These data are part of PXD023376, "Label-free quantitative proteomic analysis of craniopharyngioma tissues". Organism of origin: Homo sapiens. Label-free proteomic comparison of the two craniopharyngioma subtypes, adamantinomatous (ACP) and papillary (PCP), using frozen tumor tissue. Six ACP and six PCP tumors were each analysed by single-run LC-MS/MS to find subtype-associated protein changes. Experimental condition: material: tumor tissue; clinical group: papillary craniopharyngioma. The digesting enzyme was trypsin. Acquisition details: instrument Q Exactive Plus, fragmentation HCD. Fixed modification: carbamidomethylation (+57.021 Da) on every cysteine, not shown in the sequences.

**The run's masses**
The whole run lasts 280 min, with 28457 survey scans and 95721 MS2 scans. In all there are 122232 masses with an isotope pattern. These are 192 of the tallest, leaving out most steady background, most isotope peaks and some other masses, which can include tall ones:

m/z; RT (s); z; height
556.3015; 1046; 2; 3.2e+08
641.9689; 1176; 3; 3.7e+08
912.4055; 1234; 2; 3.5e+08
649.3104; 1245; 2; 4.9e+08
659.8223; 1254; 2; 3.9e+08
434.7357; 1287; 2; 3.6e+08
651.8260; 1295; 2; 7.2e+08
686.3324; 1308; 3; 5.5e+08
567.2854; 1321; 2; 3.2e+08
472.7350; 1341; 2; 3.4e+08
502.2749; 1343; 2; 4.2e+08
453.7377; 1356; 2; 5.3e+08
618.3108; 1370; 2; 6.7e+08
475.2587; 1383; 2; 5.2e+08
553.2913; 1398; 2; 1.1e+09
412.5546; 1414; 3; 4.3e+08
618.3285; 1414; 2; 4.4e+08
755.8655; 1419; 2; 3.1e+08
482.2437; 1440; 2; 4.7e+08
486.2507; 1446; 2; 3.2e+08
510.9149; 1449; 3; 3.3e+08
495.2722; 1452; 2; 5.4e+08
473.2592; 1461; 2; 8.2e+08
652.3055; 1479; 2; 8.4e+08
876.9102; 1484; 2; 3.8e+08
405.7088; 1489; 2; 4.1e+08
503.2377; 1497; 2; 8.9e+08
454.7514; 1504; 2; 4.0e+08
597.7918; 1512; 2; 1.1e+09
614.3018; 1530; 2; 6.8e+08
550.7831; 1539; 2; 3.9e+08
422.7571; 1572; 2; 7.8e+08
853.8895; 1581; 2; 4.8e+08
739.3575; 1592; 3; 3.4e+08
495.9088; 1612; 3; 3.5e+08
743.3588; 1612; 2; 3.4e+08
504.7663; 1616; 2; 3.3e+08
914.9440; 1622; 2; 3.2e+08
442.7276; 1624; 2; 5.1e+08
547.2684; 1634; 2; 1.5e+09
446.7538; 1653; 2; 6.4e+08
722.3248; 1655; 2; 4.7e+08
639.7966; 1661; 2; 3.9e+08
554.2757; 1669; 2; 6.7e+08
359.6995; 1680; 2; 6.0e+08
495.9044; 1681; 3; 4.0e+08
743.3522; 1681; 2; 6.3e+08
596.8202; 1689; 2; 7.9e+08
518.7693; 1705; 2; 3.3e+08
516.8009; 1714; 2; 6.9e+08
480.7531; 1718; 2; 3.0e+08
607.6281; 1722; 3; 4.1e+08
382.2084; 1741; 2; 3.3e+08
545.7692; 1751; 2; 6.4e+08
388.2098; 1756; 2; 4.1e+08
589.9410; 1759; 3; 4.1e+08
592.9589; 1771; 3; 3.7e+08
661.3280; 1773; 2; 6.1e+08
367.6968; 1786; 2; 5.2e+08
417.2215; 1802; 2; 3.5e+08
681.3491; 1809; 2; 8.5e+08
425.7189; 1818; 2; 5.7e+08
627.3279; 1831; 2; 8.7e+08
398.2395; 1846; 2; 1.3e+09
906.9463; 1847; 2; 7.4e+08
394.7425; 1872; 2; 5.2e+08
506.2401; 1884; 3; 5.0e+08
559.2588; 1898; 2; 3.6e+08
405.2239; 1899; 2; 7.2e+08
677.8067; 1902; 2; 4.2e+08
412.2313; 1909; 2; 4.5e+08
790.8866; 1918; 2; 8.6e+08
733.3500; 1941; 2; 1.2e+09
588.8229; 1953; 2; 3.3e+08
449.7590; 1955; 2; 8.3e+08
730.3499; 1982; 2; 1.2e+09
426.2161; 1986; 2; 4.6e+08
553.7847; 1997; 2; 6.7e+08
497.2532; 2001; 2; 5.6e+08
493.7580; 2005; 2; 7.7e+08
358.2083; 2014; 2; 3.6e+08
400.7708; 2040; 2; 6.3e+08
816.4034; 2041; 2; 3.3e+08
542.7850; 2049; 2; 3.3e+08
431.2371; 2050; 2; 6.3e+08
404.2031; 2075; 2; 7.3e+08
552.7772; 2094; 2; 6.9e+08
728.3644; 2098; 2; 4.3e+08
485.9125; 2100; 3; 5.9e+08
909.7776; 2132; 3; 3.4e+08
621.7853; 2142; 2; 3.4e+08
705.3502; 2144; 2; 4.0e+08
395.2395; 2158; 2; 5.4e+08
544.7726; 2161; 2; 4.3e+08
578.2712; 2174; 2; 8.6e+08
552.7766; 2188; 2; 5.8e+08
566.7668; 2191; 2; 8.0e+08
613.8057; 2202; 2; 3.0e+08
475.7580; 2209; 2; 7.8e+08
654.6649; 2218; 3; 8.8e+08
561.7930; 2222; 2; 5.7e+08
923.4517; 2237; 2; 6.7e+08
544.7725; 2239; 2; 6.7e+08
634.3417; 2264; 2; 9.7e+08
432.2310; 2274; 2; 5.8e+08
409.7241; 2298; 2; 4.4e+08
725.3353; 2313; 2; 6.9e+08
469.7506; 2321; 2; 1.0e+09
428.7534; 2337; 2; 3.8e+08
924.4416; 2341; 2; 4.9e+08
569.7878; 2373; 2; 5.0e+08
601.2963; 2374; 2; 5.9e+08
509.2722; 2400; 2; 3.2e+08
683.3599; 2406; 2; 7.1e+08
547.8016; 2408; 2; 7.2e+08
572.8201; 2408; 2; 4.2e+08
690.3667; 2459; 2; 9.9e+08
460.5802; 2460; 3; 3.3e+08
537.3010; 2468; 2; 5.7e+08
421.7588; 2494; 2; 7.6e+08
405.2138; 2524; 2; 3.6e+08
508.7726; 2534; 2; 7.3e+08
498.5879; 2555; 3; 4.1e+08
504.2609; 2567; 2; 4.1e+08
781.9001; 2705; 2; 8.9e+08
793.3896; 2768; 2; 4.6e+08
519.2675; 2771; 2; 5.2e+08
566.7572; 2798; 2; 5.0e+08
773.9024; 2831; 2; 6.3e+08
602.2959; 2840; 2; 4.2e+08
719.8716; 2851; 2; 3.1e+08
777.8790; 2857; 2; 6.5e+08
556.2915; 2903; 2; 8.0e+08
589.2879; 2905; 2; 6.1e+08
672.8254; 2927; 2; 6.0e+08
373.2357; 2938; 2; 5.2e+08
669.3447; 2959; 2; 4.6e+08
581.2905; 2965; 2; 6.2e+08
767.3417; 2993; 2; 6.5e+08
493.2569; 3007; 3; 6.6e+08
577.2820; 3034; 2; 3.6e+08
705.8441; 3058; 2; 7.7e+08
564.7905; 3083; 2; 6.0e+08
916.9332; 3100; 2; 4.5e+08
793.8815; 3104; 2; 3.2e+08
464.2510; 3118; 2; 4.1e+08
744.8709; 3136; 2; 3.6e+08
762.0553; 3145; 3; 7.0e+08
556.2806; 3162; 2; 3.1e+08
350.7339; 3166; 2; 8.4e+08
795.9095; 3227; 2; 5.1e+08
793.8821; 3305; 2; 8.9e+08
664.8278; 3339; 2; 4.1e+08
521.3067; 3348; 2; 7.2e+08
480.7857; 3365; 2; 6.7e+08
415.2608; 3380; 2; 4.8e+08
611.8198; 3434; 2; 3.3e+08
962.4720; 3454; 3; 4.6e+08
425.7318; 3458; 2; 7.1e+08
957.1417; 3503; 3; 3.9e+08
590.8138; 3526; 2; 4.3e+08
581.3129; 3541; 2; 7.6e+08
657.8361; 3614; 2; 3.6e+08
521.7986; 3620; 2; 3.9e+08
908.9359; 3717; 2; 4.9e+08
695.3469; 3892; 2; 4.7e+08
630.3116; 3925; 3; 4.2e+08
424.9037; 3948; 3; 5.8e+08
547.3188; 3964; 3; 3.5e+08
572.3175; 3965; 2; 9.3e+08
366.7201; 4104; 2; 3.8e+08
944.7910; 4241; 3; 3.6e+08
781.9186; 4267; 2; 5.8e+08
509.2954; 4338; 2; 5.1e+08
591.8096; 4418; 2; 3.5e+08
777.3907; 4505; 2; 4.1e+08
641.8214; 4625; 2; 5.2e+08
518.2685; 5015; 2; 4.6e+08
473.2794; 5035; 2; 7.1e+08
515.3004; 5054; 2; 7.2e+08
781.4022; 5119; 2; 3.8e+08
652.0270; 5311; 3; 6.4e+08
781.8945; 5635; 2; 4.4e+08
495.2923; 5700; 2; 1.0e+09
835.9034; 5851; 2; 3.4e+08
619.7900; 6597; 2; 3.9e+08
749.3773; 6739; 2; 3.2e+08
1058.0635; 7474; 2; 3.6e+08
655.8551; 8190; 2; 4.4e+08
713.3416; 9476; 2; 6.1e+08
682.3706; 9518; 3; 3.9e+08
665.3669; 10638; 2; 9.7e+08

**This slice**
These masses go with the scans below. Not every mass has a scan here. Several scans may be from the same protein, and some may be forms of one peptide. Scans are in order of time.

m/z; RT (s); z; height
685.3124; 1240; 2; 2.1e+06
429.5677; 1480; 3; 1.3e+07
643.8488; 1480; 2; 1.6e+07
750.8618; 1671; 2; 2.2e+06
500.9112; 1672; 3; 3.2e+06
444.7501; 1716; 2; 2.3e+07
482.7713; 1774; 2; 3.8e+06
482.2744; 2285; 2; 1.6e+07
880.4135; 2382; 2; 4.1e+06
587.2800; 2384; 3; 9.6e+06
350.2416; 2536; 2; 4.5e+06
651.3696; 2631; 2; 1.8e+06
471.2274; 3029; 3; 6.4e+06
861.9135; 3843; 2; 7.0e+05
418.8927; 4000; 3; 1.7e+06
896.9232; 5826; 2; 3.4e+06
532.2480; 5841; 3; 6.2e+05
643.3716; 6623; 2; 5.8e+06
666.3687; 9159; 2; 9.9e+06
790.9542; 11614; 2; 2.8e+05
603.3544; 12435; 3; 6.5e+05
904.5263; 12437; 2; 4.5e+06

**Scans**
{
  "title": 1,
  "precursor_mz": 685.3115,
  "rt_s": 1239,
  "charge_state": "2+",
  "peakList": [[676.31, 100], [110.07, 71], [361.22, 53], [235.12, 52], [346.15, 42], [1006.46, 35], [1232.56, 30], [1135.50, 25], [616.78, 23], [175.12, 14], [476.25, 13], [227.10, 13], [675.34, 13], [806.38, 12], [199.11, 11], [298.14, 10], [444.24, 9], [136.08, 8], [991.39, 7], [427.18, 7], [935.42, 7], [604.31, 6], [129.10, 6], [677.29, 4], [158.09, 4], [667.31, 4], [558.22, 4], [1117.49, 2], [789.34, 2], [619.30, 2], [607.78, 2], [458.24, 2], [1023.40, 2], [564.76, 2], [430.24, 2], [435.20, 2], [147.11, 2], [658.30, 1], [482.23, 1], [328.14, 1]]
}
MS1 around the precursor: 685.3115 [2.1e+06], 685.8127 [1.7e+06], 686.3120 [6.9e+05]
Rank 1: HPEAEMAQN[Deamidated]SVR
How sure: 99%
Alternative assignments: none in contention
What each peak is: 175.12 = y1; 361.22 = y3; 476.25 = y4; 604.31 = y5; 675.34 = y6; 806.38 = y7; 935.42 = y8; 1006.46 = y9; 1135.50 = y10; 1232.56 = y11; 616.78 = y11^2+; 235.12 = b2; 435.20 = b4; 158.09 = y1-17; 458.24 = y4-18; 1117.49 = y10-18; 607.78 = y11-18^2+; 346.15 = b3-18; 991.39 = b9-18; 676.31 = p-18^2+; 199.11 = PE-28 internal; 227.10 = PE internal; 298.14 = PEA internal; 427.18 = PEAE internal; 558.22 = PEAEM internal; 110.07 = immonium H

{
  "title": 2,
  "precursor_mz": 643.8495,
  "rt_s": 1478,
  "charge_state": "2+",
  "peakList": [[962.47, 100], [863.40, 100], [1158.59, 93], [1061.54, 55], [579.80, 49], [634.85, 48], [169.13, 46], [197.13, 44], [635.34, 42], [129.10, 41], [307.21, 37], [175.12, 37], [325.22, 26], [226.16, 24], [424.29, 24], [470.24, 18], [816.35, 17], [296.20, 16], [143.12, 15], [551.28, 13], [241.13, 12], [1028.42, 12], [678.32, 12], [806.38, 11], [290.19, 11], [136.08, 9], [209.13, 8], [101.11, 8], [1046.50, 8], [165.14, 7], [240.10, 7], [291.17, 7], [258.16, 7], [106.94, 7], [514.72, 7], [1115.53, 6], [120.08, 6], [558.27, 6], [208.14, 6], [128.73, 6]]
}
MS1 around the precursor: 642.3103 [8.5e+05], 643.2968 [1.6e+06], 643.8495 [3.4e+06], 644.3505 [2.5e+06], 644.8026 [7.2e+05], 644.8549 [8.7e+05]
Rank 1: KPVVGQCTIER
How sure: 99%
Alternative assignments: none in contention
What each peak is: 175.12 = y1; 678.32 = y5; 806.38 = y6; 863.40 = y7; 962.47 = y8; 1061.54 = y9; 1158.59 = y10; 579.80 = y10^2+; 226.16 = b2; 325.22 = b3; 424.29 = b4; 208.14 = b2-18; 209.13 = b2-17; 307.21 = b3-18; 101.11 = a1; 634.85 = p-18^2+; 635.34 = p-17^2+; 169.13 = PV-28 internal; 197.13 = PV internal; 296.20 = PVV internal

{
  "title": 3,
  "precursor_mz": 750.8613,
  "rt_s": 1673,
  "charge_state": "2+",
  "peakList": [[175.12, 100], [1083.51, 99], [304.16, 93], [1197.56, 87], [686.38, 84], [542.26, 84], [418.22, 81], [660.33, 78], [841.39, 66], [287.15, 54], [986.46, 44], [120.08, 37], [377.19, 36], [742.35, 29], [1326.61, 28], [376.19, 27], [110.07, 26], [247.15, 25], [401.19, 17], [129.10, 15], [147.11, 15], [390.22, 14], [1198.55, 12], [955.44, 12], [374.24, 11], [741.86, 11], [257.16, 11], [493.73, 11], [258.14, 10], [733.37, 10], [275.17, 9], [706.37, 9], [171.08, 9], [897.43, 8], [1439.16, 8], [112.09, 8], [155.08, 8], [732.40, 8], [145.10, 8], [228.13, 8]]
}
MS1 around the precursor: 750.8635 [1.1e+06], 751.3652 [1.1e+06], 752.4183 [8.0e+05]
Rank 1: FRNPPGGDNLEER
How sure: 99%
Alternative assignments: none in contention
What each peak is: 175.12 = y1; 304.16 = y2; 660.33 = y5; 986.46 = y9; 493.73 = y9^2+; 1083.51 = y10; 542.26 = y10^2+; 418.22 = b3; 841.39 = b8; 955.44 = b9; 1197.56 = b11; 1326.61 = b12; 287.15 = b2-17; 401.19 = b3-17; 390.22 = a3; 741.86 = p-18^2+; 742.35 = p-17^2+; 155.08 = PG internal; 228.13 = NL internal; 112.09 = immonium R-17; 120.08 = immonium F

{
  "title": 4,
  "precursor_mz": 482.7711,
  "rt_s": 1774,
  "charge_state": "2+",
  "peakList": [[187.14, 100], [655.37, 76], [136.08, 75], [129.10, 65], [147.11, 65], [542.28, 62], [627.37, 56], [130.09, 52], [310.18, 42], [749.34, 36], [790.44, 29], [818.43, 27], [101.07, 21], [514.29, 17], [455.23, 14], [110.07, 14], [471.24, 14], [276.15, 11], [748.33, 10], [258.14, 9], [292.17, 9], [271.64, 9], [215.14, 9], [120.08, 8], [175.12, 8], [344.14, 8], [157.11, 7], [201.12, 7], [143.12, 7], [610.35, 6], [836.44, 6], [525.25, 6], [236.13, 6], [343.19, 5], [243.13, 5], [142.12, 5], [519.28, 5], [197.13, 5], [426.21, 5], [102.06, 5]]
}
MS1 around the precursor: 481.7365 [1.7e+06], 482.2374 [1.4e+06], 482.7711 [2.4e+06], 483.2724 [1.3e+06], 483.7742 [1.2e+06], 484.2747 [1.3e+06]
Rank 1: RWQAIYK
How sure: 99%
Alternative assignments: none in contention
What each peak is: 147.11 = y1; 310.18 = y2; 343.19 = b2; 471.24 = b3; 542.28 = b4; 271.64 = b4^2+; 655.37 = b5; 818.43 = b6; 129.10 = y1-18; 130.09 = y1-17; 292.17 = y2-18; 525.25 = b4-17; 514.29 = a4; 627.37 = a5; 790.44 = a6; 101.07 = immonium Q; 136.08 = immonium Y

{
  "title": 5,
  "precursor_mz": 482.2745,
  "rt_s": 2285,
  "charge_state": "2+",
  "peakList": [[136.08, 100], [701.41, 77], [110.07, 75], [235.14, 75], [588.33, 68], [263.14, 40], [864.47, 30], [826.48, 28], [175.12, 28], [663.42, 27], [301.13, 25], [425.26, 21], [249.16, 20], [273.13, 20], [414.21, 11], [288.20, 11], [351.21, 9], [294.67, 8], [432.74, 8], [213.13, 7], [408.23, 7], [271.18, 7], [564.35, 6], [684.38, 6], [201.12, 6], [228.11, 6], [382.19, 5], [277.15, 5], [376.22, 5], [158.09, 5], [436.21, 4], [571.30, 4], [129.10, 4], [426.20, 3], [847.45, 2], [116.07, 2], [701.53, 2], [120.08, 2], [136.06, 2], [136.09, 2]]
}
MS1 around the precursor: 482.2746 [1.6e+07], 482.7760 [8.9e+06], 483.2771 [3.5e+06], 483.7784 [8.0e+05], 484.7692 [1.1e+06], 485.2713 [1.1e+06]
Rank 1: VYIYHLR
How sure: 99%
Alternative assignments: none in contention
What each peak is: 175.12 = y1; 288.20 = y2; 425.26 = y3; 588.33 = y4; 294.67 = y4^2+; 701.41 = y5; 351.21 = y5^2+; 864.47 = y6; 432.74 = y6^2+; 263.14 = b2; 376.22 = b3; 158.09 = y1-17; 271.18 = y2-17; 408.23 = y3-17; 571.30 = y4-17; 684.38 = y5-17; 847.45 = y6-17; 235.14 = a2; 249.16 = YI-28 internal; 273.13 = YH-28 internal; 277.15 = YI internal; 301.13 = YH internal; 414.21 = IYH internal; 110.07 = immonium H; 136.08 = immonium Y

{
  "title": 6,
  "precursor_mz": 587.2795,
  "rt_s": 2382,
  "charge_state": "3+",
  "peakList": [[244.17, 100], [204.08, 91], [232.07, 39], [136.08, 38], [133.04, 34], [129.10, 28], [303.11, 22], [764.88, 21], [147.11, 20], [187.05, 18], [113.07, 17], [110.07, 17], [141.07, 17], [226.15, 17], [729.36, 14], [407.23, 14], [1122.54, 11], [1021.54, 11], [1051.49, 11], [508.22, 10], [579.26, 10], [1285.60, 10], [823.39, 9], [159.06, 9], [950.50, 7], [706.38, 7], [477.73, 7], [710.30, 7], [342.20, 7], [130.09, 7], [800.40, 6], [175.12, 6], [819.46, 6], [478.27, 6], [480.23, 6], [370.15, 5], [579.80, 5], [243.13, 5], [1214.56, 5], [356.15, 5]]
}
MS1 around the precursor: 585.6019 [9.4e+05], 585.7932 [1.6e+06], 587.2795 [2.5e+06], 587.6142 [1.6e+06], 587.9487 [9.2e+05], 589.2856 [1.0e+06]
Rank 1: CAAGGQGHAMIVEAYPK
How sure: 99%
Alternative assignments: none in contention
What each peak is: 147.11 = y1; 244.17 = y2; 407.23 = y3; 706.38 = y6; 819.46 = y7; 950.50 = y8; 1021.54 = y9; 579.80 = y10^2+; 729.36 = y14^2+; 764.88 = y15^2+; 800.40 = y16^2+; 232.07 = b2; 303.11 = b3; 370.15 = b8^2+; 129.10 = y1-18; 130.09 = y1-17; 226.15 = y2-18; 133.04 = a1; 204.08 = a2; 342.20 = IVE internal; 110.07 = immonium H; 136.08 = immonium Y

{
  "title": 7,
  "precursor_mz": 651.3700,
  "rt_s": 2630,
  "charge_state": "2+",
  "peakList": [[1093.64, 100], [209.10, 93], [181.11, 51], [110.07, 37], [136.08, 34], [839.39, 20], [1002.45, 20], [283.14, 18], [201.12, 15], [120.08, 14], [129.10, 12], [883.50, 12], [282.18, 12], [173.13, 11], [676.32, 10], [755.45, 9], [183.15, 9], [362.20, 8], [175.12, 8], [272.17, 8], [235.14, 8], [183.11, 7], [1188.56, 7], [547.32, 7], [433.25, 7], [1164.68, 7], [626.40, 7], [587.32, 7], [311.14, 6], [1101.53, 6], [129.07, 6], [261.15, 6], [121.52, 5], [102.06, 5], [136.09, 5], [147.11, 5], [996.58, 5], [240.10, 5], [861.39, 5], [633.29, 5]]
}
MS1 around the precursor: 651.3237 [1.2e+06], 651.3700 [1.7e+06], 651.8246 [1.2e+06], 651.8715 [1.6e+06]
Rank 1: HAPLQEAAVIPR
How sure: 99%
Alternative assignments: none in contention
What each peak is: 175.12 = y1; 272.17 = y2; 626.40 = y6; 755.45 = y7; 883.50 = y8; 996.58 = y9; 1093.64 = y10; 547.32 = y10^2+; 1164.68 = y11; 209.10 = b2; 433.25 = y8-18^2+; 181.11 = a2; 282.18 = APL internal; 102.06 = immonium E; 110.07 = immonium H

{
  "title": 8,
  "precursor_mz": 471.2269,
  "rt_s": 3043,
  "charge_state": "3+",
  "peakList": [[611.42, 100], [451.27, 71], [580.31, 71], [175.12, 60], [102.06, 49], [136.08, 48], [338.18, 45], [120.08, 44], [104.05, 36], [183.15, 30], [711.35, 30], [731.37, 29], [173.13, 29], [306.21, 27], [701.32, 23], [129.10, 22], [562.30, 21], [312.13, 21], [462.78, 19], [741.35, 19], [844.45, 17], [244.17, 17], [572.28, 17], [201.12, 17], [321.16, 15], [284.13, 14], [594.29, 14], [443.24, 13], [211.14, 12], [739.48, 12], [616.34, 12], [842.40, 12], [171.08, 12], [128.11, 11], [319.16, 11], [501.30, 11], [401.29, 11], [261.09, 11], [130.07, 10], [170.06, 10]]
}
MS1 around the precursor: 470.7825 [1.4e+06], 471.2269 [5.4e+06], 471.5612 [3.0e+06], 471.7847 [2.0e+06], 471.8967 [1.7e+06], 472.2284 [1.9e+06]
Rank 1: KWQEEMELYR
How sure: 99%
Alternative assignments: none in contention
What each peak is: 175.12 = y1; 338.18 = y2; 451.27 = y3; 580.31 = y4; 711.35 = y5; 443.24 = b3; 572.28 = b4; 701.32 = b5; 321.16 = y2-17; 562.30 = y4-18; 261.09 = EM internal; 102.06 = immonium E; 104.05 = immonium M; 136.08 = immonium Y

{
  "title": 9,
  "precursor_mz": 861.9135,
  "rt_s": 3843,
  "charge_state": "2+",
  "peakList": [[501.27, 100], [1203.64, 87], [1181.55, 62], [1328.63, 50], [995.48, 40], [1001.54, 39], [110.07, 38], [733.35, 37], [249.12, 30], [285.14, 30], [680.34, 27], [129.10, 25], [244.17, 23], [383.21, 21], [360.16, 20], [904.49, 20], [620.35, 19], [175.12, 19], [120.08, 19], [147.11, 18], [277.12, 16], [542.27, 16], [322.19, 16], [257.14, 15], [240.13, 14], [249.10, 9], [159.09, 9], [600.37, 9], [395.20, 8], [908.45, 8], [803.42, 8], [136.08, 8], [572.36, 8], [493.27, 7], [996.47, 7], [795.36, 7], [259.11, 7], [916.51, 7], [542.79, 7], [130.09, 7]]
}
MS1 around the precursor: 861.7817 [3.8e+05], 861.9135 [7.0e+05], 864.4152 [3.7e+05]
Rank 1: KEHFWSIDQTEFR
How sure: 99%
Alternative assignments: none in contention
What each peak is: 175.12 = y1; 322.19 = y2; 680.34 = y5; 795.36 = y6; 908.45 = y7; 995.48 = y8; 1181.55 = y9; 1328.63 = y10; 733.35 = y11^2+; 395.20 = b3; 542.27 = b4; 240.13 = b2-18; 249.12 = EF-28 internal; 257.14 = HF-28 internal; 259.11 = EF-18 internal; 277.12 = EF internal; 285.14 = HF internal; 110.07 = immonium H; 120.08 = immonium F; 159.09 = immonium W

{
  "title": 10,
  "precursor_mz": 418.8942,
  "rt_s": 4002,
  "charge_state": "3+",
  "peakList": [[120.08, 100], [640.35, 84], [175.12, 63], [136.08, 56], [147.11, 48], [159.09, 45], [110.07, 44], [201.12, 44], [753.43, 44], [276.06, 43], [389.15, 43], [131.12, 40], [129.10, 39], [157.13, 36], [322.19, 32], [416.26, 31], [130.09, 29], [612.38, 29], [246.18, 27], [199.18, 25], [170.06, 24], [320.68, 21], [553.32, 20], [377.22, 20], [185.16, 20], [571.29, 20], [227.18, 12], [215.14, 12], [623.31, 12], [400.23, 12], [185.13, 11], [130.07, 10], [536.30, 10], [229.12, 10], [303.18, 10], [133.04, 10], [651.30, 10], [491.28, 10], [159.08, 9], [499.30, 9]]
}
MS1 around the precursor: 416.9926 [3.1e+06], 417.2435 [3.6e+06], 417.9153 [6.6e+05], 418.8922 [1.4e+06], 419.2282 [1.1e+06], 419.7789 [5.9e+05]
Rank 1: LCDLLSHLQR
How sure: 99%
Alternative assignments: none in contention
What each peak is: 175.12 = y1; 303.18 = y2; 416.26 = y3; 553.32 = y4; 640.35 = y5; 320.68 = y5^2+; 753.43 = y6; 377.22 = y6^2+; 491.28 = y8^2+; 571.29 = y9^2+; 389.15 = b3; 110.07 = immonium H; 133.04 = immonium C(cam)

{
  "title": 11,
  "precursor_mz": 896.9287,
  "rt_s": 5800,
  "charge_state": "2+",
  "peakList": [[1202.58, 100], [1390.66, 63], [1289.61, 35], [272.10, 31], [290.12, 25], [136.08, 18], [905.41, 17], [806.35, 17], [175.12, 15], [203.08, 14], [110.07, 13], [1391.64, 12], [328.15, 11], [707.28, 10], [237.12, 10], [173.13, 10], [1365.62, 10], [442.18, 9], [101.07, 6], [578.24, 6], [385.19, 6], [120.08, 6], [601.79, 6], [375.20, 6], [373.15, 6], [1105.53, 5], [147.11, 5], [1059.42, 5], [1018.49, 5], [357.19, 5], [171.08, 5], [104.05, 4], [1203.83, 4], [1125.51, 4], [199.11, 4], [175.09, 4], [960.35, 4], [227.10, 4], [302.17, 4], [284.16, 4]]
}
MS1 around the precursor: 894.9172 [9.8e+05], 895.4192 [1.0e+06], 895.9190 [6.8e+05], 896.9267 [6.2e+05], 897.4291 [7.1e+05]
Rank 1: MASITSPSLVVECGGER
How sure: 99%
Alternative assignments: none in contention
What each peak is: 175.12 = y1; 578.24 = y5; 707.28 = y6; 806.35 = y7; 905.41 = y8; 1018.49 = y9; 1105.53 = y10; 1202.58 = y11; 601.79 = y11^2+; 1289.61 = y12; 1390.66 = y13; 203.08 = b2; 290.12 = b3; 272.10 = b3-18; 385.19 = b4-18; 175.09 = a2; 284.16 = SIT-18 internal; 302.17 = SIT internal; 104.05 = immonium M

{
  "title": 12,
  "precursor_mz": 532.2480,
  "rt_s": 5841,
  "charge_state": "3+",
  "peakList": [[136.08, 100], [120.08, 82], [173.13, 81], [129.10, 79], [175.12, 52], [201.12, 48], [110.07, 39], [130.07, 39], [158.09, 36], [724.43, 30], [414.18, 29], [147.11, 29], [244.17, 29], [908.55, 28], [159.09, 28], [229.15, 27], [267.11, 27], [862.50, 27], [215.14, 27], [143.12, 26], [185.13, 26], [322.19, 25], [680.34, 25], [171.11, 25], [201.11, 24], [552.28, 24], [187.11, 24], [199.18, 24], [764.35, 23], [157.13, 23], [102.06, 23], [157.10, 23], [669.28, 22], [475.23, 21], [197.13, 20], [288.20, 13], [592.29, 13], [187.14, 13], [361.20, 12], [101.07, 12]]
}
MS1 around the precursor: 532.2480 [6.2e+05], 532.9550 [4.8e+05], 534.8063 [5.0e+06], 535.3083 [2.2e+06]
Compared with scan 9, this peptide measures about 128.09 Da lighter. The peaks in common include scan 9's y1, y2 and y5. Shifted by that mass: scan 9's b3 to 267.11 (b2 here), b4 to 414.18 (b3 here).
Rank 1: EHFWSIDQTEFR
How sure: 99%
Alternative assignments: none in contention
What each peak is: 175.12 = y1; 322.19 = y2; 552.28 = y4; 680.34 = y5; 267.11 = b2; 414.18 = b3; 158.09 = y1-17; 669.28 = b5-18; 102.06 = a1; 101.07 = immonium Q; 110.07 = immonium H; 120.08 = immonium F; 159.09 = immonium W

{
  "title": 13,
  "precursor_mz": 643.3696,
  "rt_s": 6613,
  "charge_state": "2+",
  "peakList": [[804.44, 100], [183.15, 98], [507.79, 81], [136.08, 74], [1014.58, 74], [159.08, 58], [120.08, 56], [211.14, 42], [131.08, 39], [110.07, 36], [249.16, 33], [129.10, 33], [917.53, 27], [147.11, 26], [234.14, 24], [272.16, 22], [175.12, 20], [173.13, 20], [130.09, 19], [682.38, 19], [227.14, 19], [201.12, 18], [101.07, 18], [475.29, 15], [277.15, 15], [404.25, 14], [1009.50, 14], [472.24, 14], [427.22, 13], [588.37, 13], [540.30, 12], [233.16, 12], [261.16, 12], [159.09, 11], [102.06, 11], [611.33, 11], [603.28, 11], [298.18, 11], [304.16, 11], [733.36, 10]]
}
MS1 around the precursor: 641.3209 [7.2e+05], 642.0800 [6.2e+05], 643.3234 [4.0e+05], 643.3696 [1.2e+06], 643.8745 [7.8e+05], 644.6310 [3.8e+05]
Rank 1: SALPISEIAAVSK
How sure: 99%
Alternative assignments: none in contention
What each peak is: 147.11 = y1; 234.14 = y2; 404.25 = y4; 475.29 = y5; 588.37 = y6; 804.44 = y8; 917.53 = y9; 1014.58 = y10; 507.79 = y10^2+; 159.08 = b2; 272.16 = b3; 129.10 = y1-18; 130.09 = y1-17; 131.08 = a2; 173.13 = IS-28 internal; 183.15 = LP-28 internal; 201.12 = IS internal; 211.14 = LP internal; 298.18 = PIS internal; 427.22 = PISE internal; 540.30 = PISEI internal; 102.06 = immonium E

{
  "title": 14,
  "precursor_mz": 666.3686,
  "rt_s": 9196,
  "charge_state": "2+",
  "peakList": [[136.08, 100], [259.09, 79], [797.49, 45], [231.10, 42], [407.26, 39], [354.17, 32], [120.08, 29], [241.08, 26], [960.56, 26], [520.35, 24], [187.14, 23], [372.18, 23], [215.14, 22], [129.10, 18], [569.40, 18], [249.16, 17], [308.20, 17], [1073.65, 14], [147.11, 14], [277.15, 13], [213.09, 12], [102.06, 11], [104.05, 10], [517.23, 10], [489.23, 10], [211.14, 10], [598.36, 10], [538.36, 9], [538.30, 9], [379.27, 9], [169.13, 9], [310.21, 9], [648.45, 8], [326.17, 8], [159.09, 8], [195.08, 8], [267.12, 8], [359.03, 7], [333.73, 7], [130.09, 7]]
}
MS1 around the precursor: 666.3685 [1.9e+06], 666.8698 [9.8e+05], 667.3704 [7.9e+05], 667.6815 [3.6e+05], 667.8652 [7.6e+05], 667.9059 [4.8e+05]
Rank 1: EELYMPPLVIK
How sure: 99%
Alternative assignments: none in contention
What each peak is: 147.11 = y1; 569.40 = y5; 333.73 = y6^2+; 797.49 = y7; 960.56 = y8; 259.09 = b2; 372.18 = b3; 129.10 = y1-18; 130.09 = y1-17; 241.08 = b2-18; 354.17 = b3-18; 517.23 = b4-18; 102.06 = a1; 231.10 = a2; 211.14 = PL internal; 249.16 = LY-28 internal; 277.15 = LY internal; 308.20 = PPL internal; 310.21 = PLV internal; 407.26 = PPLV internal; 520.35 = PPLVI internal; 104.05 = immonium M; 136.08 = immonium Y

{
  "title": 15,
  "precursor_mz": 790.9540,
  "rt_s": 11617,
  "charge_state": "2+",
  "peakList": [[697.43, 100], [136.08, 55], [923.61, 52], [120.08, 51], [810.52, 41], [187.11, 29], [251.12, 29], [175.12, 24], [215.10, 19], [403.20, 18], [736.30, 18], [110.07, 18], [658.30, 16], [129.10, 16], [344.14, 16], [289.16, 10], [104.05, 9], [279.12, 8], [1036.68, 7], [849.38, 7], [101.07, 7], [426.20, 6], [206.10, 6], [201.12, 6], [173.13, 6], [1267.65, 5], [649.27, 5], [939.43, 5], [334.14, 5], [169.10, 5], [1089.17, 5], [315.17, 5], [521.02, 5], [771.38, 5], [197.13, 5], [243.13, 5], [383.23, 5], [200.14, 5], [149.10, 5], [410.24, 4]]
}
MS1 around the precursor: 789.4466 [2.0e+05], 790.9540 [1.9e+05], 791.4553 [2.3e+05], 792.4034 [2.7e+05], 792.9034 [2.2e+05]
Rank 1: DVESNLLLPAGIALR
How sure: 99%
Alternative assignments: none in contention
What each peak is: 175.12 = y1; 697.43 = y7; 810.52 = y8; 923.61 = y9; 1036.68 = y10; 215.10 = b2; 344.14 = b3; 658.30 = b6; 771.38 = b7; 187.11 = a2; 169.10 = PA internal; 315.17 = SNL internal; 410.24 = PAGIA internal

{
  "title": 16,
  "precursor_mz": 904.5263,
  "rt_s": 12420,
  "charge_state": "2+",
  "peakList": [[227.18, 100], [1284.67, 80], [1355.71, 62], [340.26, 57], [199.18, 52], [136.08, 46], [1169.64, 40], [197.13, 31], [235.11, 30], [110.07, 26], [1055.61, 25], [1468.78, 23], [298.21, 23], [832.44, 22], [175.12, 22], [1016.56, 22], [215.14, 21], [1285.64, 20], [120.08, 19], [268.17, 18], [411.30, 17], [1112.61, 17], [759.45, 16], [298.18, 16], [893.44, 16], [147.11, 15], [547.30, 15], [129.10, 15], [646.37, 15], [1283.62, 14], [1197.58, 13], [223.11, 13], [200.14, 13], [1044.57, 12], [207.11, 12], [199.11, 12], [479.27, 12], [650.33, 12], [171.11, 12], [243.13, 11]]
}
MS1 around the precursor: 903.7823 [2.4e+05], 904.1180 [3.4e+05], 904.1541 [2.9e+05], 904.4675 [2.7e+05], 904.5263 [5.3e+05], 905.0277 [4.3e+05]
Rank 1: LIILAN[Deamidated]GGPQALVQIMR
How sure: 99%
Alternative assignments: none in contention
What each peak is: 175.12 = y1; 547.30 = y4; 646.37 = y5; 759.45 = y6; 1055.61 = y9; 1112.61 = y10; 1169.64 = y11; 1284.67 = y12; 1355.71 = y13; 1468.78 = y14; 227.18 = b2; 340.26 = b3; 199.18 = a2; 298.21 = ILA internal; 411.30 = IILA internal

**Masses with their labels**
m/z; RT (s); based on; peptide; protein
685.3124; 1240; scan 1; HPEAEMAQN[Deamidated]SVR; JUP
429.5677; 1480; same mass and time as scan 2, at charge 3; KPVVGQCTIER; MYOF
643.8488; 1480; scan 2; KPVVGQCTIER; MYOF
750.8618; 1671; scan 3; FRNPPGGDNLEER; TMEM30A
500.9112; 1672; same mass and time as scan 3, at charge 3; FRNPPGGDNLEER; TMEM30A
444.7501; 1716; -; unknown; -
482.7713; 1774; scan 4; RWQAIYK; CAPNS1
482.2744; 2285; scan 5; VYIYHLR; MYOF
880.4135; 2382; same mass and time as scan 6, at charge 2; CAAGGQGHAMIVEAYPK; HADHB
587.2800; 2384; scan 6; CAAGGQGHAMIVEAYPK; HADHB
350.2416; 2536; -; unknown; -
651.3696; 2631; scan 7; HAPLQEAAVIPR; JUP
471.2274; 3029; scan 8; KWQEEMELYR; APOA1
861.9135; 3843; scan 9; KEHFWSIDQTEFR; MYOF
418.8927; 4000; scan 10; LCDLLSHLQR; CARD19
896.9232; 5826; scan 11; MASITSPSLVVECGGER; MYOF
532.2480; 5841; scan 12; EHFWSIDQTEFR; MYOF
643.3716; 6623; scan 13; SALPISEIAAVSK; HADHA
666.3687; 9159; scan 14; EELYMPPLVIK; MYOF
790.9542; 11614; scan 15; DVESNLLLPAGIALR; MYOF
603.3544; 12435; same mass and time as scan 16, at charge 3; LIILAN[Deamidated]GGPQALVQIMR; JUP
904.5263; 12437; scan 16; LIILAN[Deamidated]GGPQALVQIMR; JUP

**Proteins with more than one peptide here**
- Scans 1, 7 and 16: 3 peptides of Junction plakoglobin (JUP, P14923). These scans cover residues 304-320, 466-477 and 515-526 of its 745 residues.
- Scans 2, 5, 9, 11, 12, 14 and 15: 7 peptides of Myoferlin (MYOF, Q9NZM1). These scans cover residues 342-356, 1136-1142, 1321-1337, 1366-1376, 1386-1396 and 1866-1878 of its 2061 residues.